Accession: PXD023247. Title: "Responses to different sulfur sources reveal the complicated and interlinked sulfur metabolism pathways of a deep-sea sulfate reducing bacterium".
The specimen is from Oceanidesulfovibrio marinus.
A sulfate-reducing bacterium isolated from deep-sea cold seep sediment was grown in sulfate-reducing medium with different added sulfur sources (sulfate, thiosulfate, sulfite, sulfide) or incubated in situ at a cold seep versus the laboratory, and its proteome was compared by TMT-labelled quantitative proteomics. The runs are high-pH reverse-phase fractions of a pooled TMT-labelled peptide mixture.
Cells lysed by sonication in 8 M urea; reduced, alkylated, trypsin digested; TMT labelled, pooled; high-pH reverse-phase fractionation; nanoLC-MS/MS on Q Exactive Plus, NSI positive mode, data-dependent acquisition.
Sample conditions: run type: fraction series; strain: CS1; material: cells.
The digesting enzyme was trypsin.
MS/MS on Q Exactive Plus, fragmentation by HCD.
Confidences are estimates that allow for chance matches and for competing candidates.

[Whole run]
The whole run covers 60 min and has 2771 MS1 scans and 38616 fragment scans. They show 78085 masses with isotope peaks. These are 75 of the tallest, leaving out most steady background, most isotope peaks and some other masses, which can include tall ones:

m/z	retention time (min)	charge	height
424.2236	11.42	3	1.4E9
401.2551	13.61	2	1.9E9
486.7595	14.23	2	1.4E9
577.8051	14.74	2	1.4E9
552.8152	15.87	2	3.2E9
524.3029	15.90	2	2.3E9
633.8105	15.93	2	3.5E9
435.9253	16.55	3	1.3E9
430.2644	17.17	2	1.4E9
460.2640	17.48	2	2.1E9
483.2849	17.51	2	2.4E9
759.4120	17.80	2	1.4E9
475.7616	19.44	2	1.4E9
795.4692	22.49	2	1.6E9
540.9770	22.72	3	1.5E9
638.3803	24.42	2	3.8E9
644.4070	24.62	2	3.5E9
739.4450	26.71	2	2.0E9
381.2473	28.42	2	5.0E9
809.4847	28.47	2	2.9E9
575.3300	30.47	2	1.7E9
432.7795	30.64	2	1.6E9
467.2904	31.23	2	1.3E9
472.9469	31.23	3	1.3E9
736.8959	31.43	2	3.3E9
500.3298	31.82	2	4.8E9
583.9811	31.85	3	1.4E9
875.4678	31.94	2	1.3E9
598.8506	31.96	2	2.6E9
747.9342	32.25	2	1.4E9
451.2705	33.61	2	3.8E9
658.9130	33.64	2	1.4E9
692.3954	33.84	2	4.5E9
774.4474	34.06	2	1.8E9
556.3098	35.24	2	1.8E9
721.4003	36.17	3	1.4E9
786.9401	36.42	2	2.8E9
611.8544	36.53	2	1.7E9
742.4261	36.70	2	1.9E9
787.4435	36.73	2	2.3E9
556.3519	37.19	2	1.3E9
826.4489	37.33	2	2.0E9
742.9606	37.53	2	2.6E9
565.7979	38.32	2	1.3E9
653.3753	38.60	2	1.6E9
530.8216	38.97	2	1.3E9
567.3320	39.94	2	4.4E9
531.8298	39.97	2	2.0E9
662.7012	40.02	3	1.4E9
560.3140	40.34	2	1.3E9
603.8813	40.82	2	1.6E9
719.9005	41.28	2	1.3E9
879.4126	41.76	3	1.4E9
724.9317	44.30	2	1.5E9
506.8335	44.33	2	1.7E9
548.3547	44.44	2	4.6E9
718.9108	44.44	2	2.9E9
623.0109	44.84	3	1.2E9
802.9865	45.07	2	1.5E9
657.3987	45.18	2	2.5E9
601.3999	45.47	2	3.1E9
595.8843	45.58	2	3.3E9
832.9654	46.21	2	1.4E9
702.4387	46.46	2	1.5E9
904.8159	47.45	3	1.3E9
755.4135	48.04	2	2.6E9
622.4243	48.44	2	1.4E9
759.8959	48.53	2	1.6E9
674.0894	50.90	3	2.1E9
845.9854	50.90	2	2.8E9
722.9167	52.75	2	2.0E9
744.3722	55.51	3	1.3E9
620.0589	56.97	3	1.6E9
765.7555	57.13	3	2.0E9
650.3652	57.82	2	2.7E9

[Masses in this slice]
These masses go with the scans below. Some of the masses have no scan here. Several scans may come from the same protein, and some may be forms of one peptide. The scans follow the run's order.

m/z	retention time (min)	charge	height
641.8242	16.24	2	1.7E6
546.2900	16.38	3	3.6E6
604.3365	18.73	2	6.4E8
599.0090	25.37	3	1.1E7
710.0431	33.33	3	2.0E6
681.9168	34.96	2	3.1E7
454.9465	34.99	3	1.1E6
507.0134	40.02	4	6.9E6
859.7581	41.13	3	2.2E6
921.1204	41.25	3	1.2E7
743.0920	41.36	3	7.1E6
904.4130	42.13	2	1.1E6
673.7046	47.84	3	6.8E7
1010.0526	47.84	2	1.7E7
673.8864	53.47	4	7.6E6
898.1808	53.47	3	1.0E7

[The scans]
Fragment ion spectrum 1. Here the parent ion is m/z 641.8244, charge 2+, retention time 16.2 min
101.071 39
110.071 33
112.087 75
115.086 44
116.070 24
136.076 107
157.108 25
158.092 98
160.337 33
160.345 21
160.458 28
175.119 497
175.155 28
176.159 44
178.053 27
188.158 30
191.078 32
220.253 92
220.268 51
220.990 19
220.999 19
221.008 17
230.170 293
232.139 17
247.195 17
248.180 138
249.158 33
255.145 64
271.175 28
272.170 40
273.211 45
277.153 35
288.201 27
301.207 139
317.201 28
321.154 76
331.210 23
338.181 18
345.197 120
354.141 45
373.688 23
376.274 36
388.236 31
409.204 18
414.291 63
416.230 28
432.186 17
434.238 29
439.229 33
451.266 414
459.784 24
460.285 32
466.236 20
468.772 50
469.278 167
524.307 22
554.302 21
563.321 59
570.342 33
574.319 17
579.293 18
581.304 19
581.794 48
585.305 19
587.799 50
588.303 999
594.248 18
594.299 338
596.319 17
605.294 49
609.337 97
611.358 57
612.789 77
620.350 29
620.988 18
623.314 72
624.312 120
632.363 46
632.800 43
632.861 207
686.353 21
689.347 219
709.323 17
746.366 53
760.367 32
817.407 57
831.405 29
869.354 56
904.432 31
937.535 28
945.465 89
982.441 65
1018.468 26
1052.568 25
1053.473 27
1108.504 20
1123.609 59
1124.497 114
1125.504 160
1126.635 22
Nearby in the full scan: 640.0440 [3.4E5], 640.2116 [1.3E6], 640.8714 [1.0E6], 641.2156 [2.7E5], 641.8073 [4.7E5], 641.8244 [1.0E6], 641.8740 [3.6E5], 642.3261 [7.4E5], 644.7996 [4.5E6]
Call: (tmt)-AIC(cam)DGAQYR [very high]
Ion assignments:
* 175.12 = y1
* 338.18 = y2
* 466.24 = y3
* 594.30 = y5
* 709.32 = y6
* 869.35 = y7
* 982.44 = y8
* 301.21 = b1
* 414.29 = b2
* 574.32 = b3
* 689.35 = b4
* 746.37 = b5
* 817.41 = b6
* 945.47 = b7
* 157.11 = y1-18
* 158.09 = y1-17
* 321.15 = y2-17
* 273.21 = a1
* 101.07 = imm. Q
* 112.09 = imm. R-17
* 136.08 = imm. Y
* 230.17 = whole tag

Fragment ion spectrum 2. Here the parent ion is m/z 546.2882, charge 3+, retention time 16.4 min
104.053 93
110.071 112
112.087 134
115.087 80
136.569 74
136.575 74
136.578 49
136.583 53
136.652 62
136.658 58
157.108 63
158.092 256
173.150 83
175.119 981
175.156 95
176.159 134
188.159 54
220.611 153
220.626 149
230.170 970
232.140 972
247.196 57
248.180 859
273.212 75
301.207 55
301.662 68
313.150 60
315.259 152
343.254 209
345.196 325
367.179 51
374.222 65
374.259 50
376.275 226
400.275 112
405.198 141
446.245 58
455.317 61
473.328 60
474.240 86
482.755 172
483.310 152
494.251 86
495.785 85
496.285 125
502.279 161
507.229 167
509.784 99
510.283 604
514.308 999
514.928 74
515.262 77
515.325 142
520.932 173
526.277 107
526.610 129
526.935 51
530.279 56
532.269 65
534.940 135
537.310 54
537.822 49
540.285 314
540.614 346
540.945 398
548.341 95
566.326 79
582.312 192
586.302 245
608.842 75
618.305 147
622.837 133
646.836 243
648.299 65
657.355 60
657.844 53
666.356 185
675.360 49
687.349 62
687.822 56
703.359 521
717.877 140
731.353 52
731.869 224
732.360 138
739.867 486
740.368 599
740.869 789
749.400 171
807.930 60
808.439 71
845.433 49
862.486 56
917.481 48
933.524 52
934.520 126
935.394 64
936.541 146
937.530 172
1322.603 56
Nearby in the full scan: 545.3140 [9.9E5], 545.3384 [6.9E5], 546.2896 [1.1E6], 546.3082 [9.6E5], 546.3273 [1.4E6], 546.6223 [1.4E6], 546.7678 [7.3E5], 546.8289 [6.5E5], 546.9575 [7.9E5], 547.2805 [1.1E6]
Call: (tmt)-DEGMK(tmt)PQSMR [high]
Ion assignments:
* 175.12 = y1
* 618.31 = y5
* 582.31 = y8^2
* 646.84 = y9^2
* 345.20 = b1
* 474.24 = b2
* 510.28 = b5^2
* 622.84 = b7^2
* 666.36 = b8^2
* 731.87 = b9^2
* 157.11 = y1-18
* 158.09 = y1-17
* 657.36 = b8-18^2
* 657.84 = b8-17^2
* 446.25 = a2
* 540.29 = prec-18^3
* 540.61 = prec-17^3
* 313.15 = internal PQS
* 104.05 = imm. M
* 112.09 = imm. R-17
* 230.17 = whole tag
* 540.95 = prec-17^3 M+1

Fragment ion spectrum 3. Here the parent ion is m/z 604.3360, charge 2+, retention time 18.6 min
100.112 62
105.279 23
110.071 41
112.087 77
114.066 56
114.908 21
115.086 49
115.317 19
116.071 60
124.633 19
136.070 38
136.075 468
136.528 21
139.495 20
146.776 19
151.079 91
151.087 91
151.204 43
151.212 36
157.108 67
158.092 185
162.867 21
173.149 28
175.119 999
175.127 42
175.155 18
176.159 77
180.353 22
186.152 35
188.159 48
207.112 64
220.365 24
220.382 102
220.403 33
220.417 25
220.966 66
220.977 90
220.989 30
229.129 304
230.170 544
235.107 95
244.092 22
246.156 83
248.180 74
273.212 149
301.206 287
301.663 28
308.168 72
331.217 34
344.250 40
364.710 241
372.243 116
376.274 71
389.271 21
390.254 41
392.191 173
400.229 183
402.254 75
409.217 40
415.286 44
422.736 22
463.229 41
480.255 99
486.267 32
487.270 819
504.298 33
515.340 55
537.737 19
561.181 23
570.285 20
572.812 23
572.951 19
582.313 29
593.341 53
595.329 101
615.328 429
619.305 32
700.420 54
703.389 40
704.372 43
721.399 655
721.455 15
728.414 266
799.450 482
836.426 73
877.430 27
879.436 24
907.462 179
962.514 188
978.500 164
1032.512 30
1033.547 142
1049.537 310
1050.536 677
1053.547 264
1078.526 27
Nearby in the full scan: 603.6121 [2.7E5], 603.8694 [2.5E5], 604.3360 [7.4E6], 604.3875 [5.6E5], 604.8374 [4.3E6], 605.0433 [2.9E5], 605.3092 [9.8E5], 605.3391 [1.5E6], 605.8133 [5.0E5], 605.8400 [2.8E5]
Call: (tmt)-AADQIAYAR [very high]
Ion assignments:
* 175.12 = y1
* 246.16 = y2
* 409.22 = y3
* 480.26 = y4
* 593.34 = y5
* 721.40 = y6
* 836.43 = y7
* 907.46 = y8
* 301.21 = b1
* 372.24 = b2
* 487.27 = b3
* 615.33 = b4
* 728.41 = b5
* 799.45 = b6
* 962.51 = b7
* 1033.55 = b8
* 157.11 = y1-18
* 158.09 = y1-17
* 229.13 = y2-17
* 392.19 = y3-17
* 463.23 = y4-17
* 704.37 = y6-17
* 273.21 = a1
* 344.25 = a2
* 700.42 = a5
* 595.33 = prec-18^2
* 207.11 = internal AY-28
* 235.11 = internal AY
* 244.09 = internal DQ
* 112.09 = imm. R-17
* 136.08 = imm. Y
* 230.17 = whole tag

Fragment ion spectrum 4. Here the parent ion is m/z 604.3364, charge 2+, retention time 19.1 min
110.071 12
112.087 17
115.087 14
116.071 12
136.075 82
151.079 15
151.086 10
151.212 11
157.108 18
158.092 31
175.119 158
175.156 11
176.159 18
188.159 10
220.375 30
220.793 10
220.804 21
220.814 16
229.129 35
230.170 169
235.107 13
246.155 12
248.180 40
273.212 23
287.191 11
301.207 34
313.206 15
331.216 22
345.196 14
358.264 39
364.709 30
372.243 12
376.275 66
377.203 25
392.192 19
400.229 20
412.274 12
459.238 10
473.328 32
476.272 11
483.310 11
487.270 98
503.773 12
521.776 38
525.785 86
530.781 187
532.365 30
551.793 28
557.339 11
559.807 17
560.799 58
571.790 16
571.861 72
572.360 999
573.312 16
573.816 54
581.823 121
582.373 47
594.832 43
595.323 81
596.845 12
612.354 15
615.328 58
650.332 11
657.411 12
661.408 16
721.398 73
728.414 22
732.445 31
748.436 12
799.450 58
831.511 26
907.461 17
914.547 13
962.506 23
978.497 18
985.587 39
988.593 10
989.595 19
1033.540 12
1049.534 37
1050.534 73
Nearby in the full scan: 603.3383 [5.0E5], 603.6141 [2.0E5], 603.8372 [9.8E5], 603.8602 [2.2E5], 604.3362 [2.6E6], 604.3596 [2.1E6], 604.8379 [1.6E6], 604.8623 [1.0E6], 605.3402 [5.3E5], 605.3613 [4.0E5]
The same precursor as scan 3. Shared peaks include that scan's b5, b6, b7, b8, y1, y2, y6 and y8.
Call: (tmt)-AADQIAYAR [very high]
Ion assignments:
* 175.12 = y1
* 246.16 = y2
* 721.40 = y6
* 907.46 = y8
* 301.21 = b1
* 372.24 = b2
* 487.27 = b3
* 615.33 = b4
* 728.41 = b5
* 799.45 = b6
* 962.51 = b7
* 1033.54 = b8
* 157.11 = y1-18
* 158.09 = y1-17
* 229.13 = y2-17
* 392.19 = y3-17
* 273.21 = a1
* 595.32 = prec-18^2
* 112.09 = imm. R-17
* 136.08 = imm. Y
* 230.17 = whole tag

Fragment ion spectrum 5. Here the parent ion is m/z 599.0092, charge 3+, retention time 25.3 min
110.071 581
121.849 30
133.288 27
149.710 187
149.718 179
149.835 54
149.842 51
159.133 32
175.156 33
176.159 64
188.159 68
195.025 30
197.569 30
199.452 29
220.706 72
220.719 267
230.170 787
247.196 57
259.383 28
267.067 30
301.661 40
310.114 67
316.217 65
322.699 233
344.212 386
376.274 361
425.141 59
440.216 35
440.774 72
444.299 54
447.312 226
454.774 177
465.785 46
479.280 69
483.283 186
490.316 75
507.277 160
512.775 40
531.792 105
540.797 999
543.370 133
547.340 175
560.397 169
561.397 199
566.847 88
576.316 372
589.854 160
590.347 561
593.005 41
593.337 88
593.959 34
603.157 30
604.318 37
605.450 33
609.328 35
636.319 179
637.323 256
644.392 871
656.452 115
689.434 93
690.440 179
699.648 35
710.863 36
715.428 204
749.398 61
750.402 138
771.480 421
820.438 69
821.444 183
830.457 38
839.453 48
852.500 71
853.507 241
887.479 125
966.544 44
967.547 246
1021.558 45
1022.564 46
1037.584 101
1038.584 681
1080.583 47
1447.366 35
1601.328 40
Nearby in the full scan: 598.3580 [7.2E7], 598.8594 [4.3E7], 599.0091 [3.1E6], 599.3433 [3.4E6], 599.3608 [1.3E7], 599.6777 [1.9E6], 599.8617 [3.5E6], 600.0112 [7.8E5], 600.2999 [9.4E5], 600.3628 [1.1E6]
Call: (tmt)-TLVIDHGDAPGNK(tmt) [very high]
Ion assignments:
* 376.27 = y1
* 490.32 = y2
* 547.34 = y3
* 644.39 = y4
* 322.70 = y4^2
* 715.43 = y5
* 830.46 = y6
* 887.48 = y7
* 512.78 = y8^2
* 444.30 = b2
* 543.37 = b3
* 656.45 = b4
* 771.48 = b5
* 454.77 = b6^2
* 483.28 = b7^2
* 1080.58 = b8
* 540.80 = b8^2
* 576.32 = b9^2
* 531.79 = b8-18^2
* 593.01 = prec-18^3
* 593.34 = prec-17^3
* 310.11 = internal DHG
* 425.14 = internal DHGD
* 110.07 = imm. H
* 230.17 = whole tag

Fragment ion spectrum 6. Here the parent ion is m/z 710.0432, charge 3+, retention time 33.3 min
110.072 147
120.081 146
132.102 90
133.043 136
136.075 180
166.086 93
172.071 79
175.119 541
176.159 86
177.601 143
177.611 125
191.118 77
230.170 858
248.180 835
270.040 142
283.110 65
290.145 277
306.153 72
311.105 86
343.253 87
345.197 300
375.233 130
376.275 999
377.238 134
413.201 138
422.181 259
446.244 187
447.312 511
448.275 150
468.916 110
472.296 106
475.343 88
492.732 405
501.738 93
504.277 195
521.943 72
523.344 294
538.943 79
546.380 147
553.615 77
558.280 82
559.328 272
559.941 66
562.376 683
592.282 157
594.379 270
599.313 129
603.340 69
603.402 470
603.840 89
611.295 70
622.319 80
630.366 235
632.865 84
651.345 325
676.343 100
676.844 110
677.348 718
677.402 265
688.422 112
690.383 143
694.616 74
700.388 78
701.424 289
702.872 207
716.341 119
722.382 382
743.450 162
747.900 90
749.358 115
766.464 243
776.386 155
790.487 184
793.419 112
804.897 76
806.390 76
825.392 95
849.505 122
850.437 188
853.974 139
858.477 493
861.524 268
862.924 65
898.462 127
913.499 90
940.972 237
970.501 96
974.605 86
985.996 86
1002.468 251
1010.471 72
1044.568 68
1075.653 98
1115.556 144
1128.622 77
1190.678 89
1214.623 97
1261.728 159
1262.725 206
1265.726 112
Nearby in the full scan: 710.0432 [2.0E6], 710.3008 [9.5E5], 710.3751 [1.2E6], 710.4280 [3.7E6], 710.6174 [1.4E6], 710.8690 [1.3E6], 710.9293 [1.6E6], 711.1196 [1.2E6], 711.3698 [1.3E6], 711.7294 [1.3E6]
Call: (tmt)-DAQGDAGTGLVM(ox)YGVAK(tmt) with an M+1 precursor [very high]
Ion assignments:
* 376.28 = y1
* 447.31 = y2
* 546.38 = y3
* 603.40 = y4
* 766.46 = y5
* 913.50 = y6
* 345.20 = b1
* 716.34 = b5
* 1002.47 = b9
* 1115.56 = b10
* 1214.62 = b11
* 849.51 = y6-64
* 136.08 = imm. Y
* 230.17 = whole tag

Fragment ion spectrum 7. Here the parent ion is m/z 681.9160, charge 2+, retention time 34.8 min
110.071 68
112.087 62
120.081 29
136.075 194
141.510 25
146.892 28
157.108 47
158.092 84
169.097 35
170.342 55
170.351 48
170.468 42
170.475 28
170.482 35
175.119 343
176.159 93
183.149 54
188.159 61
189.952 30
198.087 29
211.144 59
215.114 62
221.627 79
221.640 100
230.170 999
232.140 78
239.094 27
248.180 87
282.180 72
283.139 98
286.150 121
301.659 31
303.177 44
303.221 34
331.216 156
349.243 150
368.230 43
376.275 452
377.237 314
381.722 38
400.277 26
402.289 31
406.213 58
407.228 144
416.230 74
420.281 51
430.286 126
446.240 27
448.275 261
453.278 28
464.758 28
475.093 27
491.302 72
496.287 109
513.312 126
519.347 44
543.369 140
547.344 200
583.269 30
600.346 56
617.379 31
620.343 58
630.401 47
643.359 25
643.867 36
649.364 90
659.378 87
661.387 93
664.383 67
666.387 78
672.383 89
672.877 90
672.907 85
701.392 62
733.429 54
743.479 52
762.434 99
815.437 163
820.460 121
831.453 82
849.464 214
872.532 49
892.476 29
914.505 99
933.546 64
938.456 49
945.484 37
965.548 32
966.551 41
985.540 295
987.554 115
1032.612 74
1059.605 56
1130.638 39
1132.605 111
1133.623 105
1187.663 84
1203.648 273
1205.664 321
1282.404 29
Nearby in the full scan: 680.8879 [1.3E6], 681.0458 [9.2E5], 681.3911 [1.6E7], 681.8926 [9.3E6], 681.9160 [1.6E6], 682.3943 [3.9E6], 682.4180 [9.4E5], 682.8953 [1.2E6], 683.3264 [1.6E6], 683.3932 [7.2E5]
Call: (tmt)-TVLSIEDK(tmt) [very high]
Ion assignments:
* 376.28 = y1
* 491.30 = y2
* 620.34 = y3
* 733.43 = y4
* 820.46 = y5
* 933.55 = y6
* 1032.61 = y7
* 331.22 = b1
* 430.29 = b2
* 543.37 = b3
* 630.40 = b4
* 743.48 = b5
* 872.53 = b6
* 987.55 = b7
* 303.22 = a1
* 402.29 = a2
* 672.91 = prec-18^2
* 230.17 = whole tag
Another precursor seems to contribute: (tmt)-FAVNTSPLAGR (2+, m/z 681.39): y1 175.12, y2 232.14, y3 303.18, b2 448.28, y5 513.31, b3 547.34, y6 600.35, b4 661.39, y7 701.39, b5 762.43, y8 815.44, b6 849.46, y9 914.51, y10 985.54, b8 1059.61, b9 1130.64, b10 1187.66

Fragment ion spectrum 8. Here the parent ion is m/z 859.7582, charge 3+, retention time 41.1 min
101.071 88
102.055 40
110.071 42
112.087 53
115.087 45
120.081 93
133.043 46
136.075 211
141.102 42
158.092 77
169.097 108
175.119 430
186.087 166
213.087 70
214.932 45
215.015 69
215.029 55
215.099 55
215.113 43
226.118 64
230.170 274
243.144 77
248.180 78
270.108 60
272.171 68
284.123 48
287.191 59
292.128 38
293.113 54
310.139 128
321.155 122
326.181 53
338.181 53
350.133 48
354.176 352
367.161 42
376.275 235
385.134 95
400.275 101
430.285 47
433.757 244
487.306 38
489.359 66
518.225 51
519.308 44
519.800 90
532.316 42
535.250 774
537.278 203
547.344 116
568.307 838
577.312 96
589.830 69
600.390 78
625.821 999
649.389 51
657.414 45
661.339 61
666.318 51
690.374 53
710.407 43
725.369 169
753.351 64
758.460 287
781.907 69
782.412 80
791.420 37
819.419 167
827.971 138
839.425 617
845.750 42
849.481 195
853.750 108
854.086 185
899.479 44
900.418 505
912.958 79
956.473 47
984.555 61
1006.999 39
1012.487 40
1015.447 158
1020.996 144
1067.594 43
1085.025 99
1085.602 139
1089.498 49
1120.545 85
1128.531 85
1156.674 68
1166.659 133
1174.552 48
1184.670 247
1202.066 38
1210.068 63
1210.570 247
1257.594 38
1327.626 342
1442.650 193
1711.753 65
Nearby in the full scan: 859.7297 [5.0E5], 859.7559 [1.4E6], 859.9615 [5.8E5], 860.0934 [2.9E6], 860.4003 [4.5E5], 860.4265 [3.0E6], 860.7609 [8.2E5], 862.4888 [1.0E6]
Call: (tmt)-GLFYRPGDDAQLDFSEQAYR [very high]
Ion assignments:
* 175.12 = y1
* 338.18 = y2
* 537.28 = y4
* 666.32 = y5
* 753.35 = y6
* 900.42 = y7
* 1015.45 = y8
* 1128.53 = y9
* 1327.63 = y11
* 1442.65 = y12
* 1711.75 = y15
* 1089.50 = y18^2
* 287.19 = b1
* 400.28 = b2
* 547.34 = b3
* 710.41 = b4
* 433.76 = b5^2
* 568.31 = b8^2
* 625.82 = b9^2
* 661.34 = b10^2
* 725.37 = b11^2
* 781.91 = b12^2
* 839.43 = b13^2
* 912.96 = b14^2
* 956.47 = b15^2
* 1021.00 = b16^2
* 1085.03 = b17^2
* 1120.55 = b18^2
* 1202.07 = b19^2
* 158.09 = y1-17
* 321.16 = y2-17
* 849.48 = b5-17
* 1012.49 = b16-17^2
* 853.75 = prec-18^3
* 854.09 = prec-17^3
* 270.11 = internal PGD
* 350.13 = internal DFS
* 385.13 = internal PGDD
* 101.07 = imm. Q
* 102.06 = imm. E
* 112.09 = imm. R-17
* 120.08 = imm. F
* 136.08 = imm. Y
* 230.17 = whole tag
* 782.41 = b12^2 M+1

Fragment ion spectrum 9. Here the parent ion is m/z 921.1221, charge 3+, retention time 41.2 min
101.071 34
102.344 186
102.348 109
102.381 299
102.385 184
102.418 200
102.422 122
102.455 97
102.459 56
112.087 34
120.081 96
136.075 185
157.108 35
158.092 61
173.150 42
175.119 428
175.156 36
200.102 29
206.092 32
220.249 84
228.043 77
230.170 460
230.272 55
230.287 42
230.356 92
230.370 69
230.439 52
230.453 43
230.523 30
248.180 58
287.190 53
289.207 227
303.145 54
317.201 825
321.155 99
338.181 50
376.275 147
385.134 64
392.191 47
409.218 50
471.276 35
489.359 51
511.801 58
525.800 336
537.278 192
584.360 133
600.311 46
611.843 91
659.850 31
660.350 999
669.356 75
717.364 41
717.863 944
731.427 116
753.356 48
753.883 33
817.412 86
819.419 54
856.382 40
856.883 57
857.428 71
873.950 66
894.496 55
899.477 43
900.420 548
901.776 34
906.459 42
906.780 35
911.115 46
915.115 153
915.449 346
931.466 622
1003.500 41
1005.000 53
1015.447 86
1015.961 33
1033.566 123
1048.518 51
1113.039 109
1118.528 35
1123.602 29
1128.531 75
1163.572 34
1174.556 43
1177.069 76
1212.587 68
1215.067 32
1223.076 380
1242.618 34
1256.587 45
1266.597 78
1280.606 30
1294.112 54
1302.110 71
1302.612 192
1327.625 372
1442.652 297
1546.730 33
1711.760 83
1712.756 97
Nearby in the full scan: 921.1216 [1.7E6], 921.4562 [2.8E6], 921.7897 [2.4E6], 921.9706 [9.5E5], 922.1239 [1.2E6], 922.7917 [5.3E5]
Relative to scan 8, the neutral mass is about 184.09 Da heavier. Recurring here: that scan's y4, y6, y7, y8, y9, y11, y12 and y15. Shifted by that mass, divided by the ion's charge: scan 8's b1 to 471.28 (b3 here), b2 to 584.36 (b4 here), b3 to 731.43 (b5 here), b4 to 894.50 (b6 here), b5^2 to 525.80 (b7^2 here).
Call: (tmt)-SPGLFYRPGDDAQLDFSEQAYR [very high]
Ion assignments:
* 175.12 = y1
* 338.18 = y2
* 409.22 = y3
* 537.28 = y4
* 753.36 = y6
* 900.42 = y7
* 1015.45 = y8
* 1128.53 = y9
* 1256.59 = y10
* 1327.63 = y11
* 1442.65 = y12
* 1711.76 = y15
* 856.38 = y15^2
* 1015.96 = y17^2
* 1174.56 = y20^2
* 1223.08 = y21^2
* 317.20 = b1
* 471.28 = b3
* 584.36 = b4
* 731.43 = b5
* 894.50 = b6
* 525.80 = b7^2
* 660.35 = b10^2
* 717.86 = b11^2
* 817.41 = b13^2
* 873.95 = b14^2
* 931.47 = b15^2
* 1005.00 = b16^2
* 1048.52 = b17^2
* 1113.04 = b18^2
* 1177.07 = b19^2
* 1212.59 = b20^2
* 1294.11 = b21^2
* 157.11 = y1-18
* 158.09 = y1-17
* 321.16 = y2-17
* 392.19 = y3-17
* 1033.57 = b7-17
* 289.21 = a1
* 915.12 = prec-18^3
* 915.45 = prec-17^3
* 200.10 = internal AQ
* 385.13 = internal PGDD
* 101.07 = imm. Q
* 112.09 = imm. R-17
* 120.08 = imm. F
* 136.08 = imm. Y
* 230.17 = whole tag
* 856.88 = y15^2 M+1
* 1712.76 = y15 M+1

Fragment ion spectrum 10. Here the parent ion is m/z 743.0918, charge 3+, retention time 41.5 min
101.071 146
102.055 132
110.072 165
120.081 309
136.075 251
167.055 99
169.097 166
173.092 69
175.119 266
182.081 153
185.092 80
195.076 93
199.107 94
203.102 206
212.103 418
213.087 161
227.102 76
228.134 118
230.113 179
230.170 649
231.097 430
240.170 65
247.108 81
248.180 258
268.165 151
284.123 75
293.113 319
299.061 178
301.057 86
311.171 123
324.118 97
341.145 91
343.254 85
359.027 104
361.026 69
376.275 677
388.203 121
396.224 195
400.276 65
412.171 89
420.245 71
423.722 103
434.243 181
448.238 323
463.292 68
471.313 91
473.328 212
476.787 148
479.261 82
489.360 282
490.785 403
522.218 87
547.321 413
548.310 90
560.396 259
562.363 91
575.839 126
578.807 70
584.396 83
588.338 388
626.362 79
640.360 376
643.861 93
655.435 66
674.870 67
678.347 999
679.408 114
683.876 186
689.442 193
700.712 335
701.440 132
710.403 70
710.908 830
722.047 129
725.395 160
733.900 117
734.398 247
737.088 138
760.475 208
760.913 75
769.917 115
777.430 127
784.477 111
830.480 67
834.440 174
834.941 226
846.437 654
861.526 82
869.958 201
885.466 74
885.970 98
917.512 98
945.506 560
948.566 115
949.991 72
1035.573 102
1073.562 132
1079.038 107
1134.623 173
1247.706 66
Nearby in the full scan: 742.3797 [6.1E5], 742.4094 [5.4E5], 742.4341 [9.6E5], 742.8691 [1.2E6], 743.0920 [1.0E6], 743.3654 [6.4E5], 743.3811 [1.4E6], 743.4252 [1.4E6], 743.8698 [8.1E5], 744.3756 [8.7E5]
Call: unknown

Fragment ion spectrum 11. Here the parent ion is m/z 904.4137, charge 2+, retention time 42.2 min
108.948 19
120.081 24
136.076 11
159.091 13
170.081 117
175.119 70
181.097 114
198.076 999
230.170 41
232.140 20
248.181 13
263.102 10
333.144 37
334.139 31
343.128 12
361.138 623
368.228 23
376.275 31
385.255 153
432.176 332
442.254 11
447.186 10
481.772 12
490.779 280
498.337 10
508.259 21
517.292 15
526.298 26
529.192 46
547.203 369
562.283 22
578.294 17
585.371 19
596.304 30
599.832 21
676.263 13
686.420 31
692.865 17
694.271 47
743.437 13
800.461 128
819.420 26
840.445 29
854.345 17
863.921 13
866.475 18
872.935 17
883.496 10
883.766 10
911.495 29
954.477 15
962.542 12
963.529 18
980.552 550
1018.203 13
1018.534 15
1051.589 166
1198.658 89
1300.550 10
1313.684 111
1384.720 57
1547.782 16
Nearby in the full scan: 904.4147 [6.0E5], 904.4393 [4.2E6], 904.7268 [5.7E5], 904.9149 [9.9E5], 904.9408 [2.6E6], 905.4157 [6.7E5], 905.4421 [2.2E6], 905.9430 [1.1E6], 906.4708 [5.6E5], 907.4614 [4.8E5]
Call: (tmt)-YDAFIDEC(cam)FGEGR [low]
Ion assignments:
* 175.12 = y1
* 232.14 = y2
* 854.35 = y7
* 1300.55 = y11
* 508.26 = b2
* 954.48 = b6
* 120.08 = imm. F
* 136.08 = imm. Y
* 230.17 = whole tag

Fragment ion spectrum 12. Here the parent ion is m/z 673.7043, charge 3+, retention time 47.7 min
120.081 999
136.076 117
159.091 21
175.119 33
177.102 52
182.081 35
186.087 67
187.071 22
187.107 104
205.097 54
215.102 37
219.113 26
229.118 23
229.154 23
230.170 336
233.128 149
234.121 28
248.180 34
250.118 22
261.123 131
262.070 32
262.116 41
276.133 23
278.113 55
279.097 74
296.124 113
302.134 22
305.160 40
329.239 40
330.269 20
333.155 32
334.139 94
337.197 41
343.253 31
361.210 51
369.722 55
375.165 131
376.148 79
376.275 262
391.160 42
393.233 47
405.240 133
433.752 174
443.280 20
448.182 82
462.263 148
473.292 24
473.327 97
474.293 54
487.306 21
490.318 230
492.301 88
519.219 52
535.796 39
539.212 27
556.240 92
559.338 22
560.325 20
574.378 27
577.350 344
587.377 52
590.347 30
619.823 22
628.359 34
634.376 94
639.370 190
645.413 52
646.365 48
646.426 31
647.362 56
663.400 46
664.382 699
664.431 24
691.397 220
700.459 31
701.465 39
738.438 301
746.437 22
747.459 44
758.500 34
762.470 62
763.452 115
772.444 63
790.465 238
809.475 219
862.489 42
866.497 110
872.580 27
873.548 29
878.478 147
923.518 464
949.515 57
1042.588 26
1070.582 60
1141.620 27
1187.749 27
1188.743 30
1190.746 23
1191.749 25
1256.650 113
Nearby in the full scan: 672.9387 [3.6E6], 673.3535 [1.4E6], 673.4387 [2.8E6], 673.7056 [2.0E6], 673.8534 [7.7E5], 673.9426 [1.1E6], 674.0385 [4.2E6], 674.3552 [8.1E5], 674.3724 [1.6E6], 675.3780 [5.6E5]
Call: (tmt)-YVFVAGGFADVSSNK(tmt) [very high]
Ion assignments:
* 376.28 = y1
* 490.32 = y2
* 577.35 = y3
* 664.38 = y4
* 763.45 = y5
* 878.48 = y6
* 949.52 = y7
* 393.23 = b1
* 492.30 = b2
* 639.37 = b3
* 738.44 = b4
* 809.48 = b5
* 866.50 = b6
* 923.52 = b7
* 1070.58 = b8
* 1141.62 = b9
* 1256.65 = b10
* 473.29 = y2-17
* 559.34 = y3-18
* 560.33 = y3-17
* 646.37 = y4-18
* 647.36 = y4-17
* 474.29 = b2-18
* 1042.59 = a8
* 177.10 = internal GF-28
* 186.09 = internal AGG
* 187.07 = internal AD
* 187.11 = internal VS
* 205.10 = internal GF
* 215.10 = internal DV
* 219.11 = internal FA
* 262.12 = internal GGF
* 276.13 = internal GFA
* 302.13 = internal DVS
* 333.16 = internal AGGF
* 334.14 = internal FAD
* 391.16 = internal GFAD
* 120.08 = imm. F
* 136.08 = imm. Y
* 230.17 = whole tag
Another precursor seems to contribute: (tmt)-MLLIATPK(tmt) (2+, m/z 672.94): y2 473.33, y3 574.38, b3 587.38, y4 645.41, b4 700.46, y5 758.50

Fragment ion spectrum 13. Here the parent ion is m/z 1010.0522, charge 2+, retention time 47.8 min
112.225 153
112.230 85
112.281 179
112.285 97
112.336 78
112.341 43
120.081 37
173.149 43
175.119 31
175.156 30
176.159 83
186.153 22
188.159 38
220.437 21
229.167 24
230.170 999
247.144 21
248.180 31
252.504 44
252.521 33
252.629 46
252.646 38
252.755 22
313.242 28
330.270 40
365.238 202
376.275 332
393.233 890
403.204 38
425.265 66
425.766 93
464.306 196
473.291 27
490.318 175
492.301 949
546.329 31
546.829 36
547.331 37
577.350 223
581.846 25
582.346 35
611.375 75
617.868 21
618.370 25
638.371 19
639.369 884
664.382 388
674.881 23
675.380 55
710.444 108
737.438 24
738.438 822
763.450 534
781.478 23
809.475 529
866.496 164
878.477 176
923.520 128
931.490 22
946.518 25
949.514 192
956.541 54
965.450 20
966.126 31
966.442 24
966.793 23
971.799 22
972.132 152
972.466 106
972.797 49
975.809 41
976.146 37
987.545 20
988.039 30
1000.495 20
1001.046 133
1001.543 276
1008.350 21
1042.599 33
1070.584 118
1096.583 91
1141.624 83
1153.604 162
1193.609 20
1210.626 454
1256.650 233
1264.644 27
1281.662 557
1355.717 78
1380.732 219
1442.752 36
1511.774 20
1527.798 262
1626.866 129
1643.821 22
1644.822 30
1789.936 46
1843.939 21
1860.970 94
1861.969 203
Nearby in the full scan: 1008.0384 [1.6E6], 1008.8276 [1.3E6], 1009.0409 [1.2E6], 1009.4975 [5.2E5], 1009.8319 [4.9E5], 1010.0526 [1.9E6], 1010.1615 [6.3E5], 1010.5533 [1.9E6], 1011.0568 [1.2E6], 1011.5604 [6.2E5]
Same neutral mass as scan 12, in a different charge state and at about the same time. The peaks in common include that scan's b10, y1, y2, y3, y4, y5, y6 and y7.
Call: (tmt)-YVFVAGGFADVSSNK(tmt) [very high]
Ion assignments:
* 376.28 = y1
* 490.32 = y2
* 577.35 = y3
* 664.38 = y4
* 763.45 = y5
* 878.48 = y6
* 949.51 = y7
* 1096.58 = y8
* 1153.60 = y9
* 1210.63 = y10
* 1281.66 = y11
* 1380.73 = y12
* 1527.80 = y13
* 1626.87 = y14
* 393.23 = b1
* 492.30 = b2
* 639.37 = b3
* 738.44 = b4
* 809.48 = b5
* 866.50 = b6
* 923.52 = b7
* 1070.58 = b8
* 1141.62 = b9
* 1256.65 = b10
* 1355.72 = b11
* 1442.75 = b12
* 1643.82 = b14
* 473.29 = y2-17
* 1193.61 = y10-17
* 1264.64 = y11-17
* 1511.77 = b13-18
* 365.24 = a1
* 464.31 = a2
* 611.38 = a3
* 710.44 = a4
* 781.48 = a5
* 1001.05 = prec-18^2
* 1001.54 = prec-17^2
* 247.14 = internal VF
* 120.08 = imm. F
* 230.17 = whole tag
* 1644.82 = b14 M+1

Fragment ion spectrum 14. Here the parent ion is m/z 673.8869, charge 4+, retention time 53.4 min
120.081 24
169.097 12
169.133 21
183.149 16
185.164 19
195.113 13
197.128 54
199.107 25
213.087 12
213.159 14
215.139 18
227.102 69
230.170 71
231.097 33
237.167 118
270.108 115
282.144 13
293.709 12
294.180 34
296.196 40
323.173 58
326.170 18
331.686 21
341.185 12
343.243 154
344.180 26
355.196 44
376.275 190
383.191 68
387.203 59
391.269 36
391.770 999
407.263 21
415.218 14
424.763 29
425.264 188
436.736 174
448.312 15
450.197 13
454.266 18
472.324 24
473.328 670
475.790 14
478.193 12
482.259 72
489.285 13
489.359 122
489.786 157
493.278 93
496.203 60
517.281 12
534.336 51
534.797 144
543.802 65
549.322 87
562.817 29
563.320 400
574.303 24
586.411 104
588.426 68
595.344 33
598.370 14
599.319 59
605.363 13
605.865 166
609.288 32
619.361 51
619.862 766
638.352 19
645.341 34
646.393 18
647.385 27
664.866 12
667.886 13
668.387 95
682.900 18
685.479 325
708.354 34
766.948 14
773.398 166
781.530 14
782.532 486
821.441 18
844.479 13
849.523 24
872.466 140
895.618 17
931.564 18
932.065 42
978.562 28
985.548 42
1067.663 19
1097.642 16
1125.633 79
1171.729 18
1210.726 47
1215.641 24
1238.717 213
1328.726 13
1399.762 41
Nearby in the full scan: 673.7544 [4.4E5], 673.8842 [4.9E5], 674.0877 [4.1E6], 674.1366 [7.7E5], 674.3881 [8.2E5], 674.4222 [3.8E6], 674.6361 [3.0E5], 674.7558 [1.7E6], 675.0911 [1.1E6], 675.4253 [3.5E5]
Call: (tmt)-GTEGAQVITELAPEPGDIVIPK(tmt) [very high]
Ion assignments:
* 376.28 = y1
* 473.33 = y2
* 237.17 = y2^2
* 586.41 = y3
* 293.71 = y3^2
* 685.48 = y4
* 343.24 = y4^2
* 1067.66 = y8
* 534.34 = y8^2
* 647.39 = y10^2
* 682.90 = y11^2
* 517.28 = b3
* 574.30 = b4
* 645.34 = b5
* 773.40 = b6
* 872.47 = b7
* 985.55 = b8
* 1215.64 = b10
* 1328.73 = b11
* 1399.76 = b12
* 781.53 = y5-17
* 391.27 = y5-17^2
* 489.29 = a3
* 270.11 = internal PGD
* 326.17 = internal ITE-18
* 344.18 = internal ITE
* 383.19 = internal PGDI
* 415.22 = internal TELA
* 482.26 = internal PGDIV
* 496.20 = internal PEPGD
* 595.34 = internal PGDIVI
* 609.29 = internal PEPGDI
* 230.17 = whole tag
Another precursor seems to contribute: (tmt)-K(tmt)FDEFLPPVIK(tmt) (3+, m/z 674.09): y2 489.36, y3 588.43, y5 782.53, b3 849.52, y6 895.62, b4 978.56, b5 1125.63, y8 1171.73, b6 1238.72

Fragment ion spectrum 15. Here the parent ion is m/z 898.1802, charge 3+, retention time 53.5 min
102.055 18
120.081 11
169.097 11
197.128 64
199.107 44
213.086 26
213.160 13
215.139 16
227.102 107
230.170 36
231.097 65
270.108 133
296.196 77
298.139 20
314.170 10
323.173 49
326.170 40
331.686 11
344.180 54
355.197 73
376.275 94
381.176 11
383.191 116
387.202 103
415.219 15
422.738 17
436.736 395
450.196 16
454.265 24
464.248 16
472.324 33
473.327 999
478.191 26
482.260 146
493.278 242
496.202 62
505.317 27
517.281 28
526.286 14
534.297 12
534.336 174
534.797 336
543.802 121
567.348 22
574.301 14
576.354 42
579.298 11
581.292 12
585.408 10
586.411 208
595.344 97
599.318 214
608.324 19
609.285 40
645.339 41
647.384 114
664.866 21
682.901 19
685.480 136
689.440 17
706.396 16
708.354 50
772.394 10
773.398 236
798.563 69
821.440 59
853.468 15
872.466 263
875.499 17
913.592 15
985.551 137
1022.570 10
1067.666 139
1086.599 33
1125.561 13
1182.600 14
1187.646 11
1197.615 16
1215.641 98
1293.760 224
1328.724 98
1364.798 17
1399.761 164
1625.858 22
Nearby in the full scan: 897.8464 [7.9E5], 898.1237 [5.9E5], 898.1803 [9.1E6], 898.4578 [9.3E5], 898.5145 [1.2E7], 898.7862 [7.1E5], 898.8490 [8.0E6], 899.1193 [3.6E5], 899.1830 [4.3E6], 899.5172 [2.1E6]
The same neutral mass as scan 14, at another charge and at about the same time. The peaks in common include scan 14's y1, y2, y3, y4, y8, y8^2, y10^2 and y11^2.
Call: (tmt)-GTEGAQVITELAPEPGDIVIPK(tmt) [very high]
Ion assignments:
* 376.28 = y1
* 473.33 = y2
* 586.41 = y3
* 685.48 = y4
* 798.56 = y5
* 913.59 = y6
* 1067.67 = y8
* 534.34 = y8^2
* 1293.76 = y10
* 647.38 = y10^2
* 1364.80 = y11
* 682.90 = y11^2
* 517.28 = b3
* 574.30 = b4
* 645.34 = b5
* 773.40 = b6
* 872.47 = b7
* 985.55 = b8
* 1086.60 = b9
* 1215.64 = b10
* 1328.72 = b11
* 1399.76 = b12
* 1625.86 = b14
* 1187.65 = a10
* 169.10 = internal AP
* 197.13 = internal IT-18
* 199.11 = internal PE-28
* 213.09 = internal TE-18
* 213.16 = internal VI
* 215.14 = internal IT
* 227.10 = internal PE
* 231.10 = internal TE
* 270.11 = internal PGD
* 298.14 = internal APE
* 314.17 = internal ELA
* 326.17 = internal ITE-18
* 344.18 = internal ITE
* 381.18 = internal PEPG
* 383.19 = internal PGDI
* 415.22 = internal TELA
* 482.26 = internal PGDIV
* 496.20 = internal PEPGD
* 595.34 = internal PGDIVI
* 609.29 = internal PEPGDI
* 102.06 = imm. E
* 230.17 = whole tag

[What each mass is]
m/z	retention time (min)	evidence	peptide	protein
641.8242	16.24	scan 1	(tmt)-AIC(cam)DGAQYR	FAD-binding protein (A0ABX6NM56)
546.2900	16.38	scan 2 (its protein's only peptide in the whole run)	(tmt)-DEGMK(tmt)PQSMR	MarR family transcriptional regulator (A0ABX6NMI5) (rests on one peptide)
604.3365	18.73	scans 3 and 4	(tmt)-AADQIAYAR	atpC
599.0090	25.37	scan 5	(tmt)-TLVIDHGDAPGNK(tmt)	NAD(P)/FAD-dependent oxidoreductase (A0ABX6NGP9)
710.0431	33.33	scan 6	(tmt)-DAQGDAGTGLVM(ox)YGVAK(tmt) with an M+1 precursor	HprK-related kinase B (A0ABX6NER6)
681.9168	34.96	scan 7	(tmt)-TVLSIEDK(tmt)	FAD-binding protein (A0ABX6NM56)
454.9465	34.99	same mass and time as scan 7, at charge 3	(tmt)-TVLSIEDK(tmt)	FAD-binding protein (A0ABX6NM56)
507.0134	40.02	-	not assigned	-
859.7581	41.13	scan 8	(tmt)-GLFYRPGDDAQLDFSEQAYR	HprK-related kinase B (A0ABX6NER6)
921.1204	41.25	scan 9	(tmt)-SPGLFYRPGDDAQLDFSEQAYR	HprK-related kinase B (A0ABX6NER6)
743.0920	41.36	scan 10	not assigned	-
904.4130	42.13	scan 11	(tmt)-YDAFIDEC(cam)FGEGR (only a guess)	HprK-related kinase B (A0ABX6NER6), if the peptide is right
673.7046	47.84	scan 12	(tmt)-YVFVAGGFADVSSNK(tmt)	atpC
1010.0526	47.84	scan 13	(tmt)-YVFVAGGFADVSSNK(tmt)	atpC
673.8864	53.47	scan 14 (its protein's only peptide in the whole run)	(tmt)-GTEGAQVITELAPEPGDIVIPK(tmt)	Cysteine hydrolase (A0ABX6NL61) (rests on one peptide)
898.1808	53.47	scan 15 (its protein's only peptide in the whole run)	(tmt)-GTEGAQVITELAPEPGDIVIPK(tmt)	Cysteine hydrolase (A0ABX6NL61) (rests on one peptide)

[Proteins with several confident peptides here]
- Scans 1 and 7: 2 peptides of FAD-binding protein (E8L03_13125, A0ABX6NM56). These scans cover residues 80-87 and 135-143 of its 308 residues.
- Scans 3, 4, 12 and 13: 2 peptides of ATP synthase epsilon chain (atpC, A0A6P1ZNR2). These scans cover residues 61-75 and 108-116 of its 134 residues.
- Scans 6, 8 and 9: 3 peptides of HprK-related kinase B (E8L03_06210, A0ABX6NER6). These scans cover residues 203-219 and 315-336 of its 366 residues. Scan 11 may belong here too.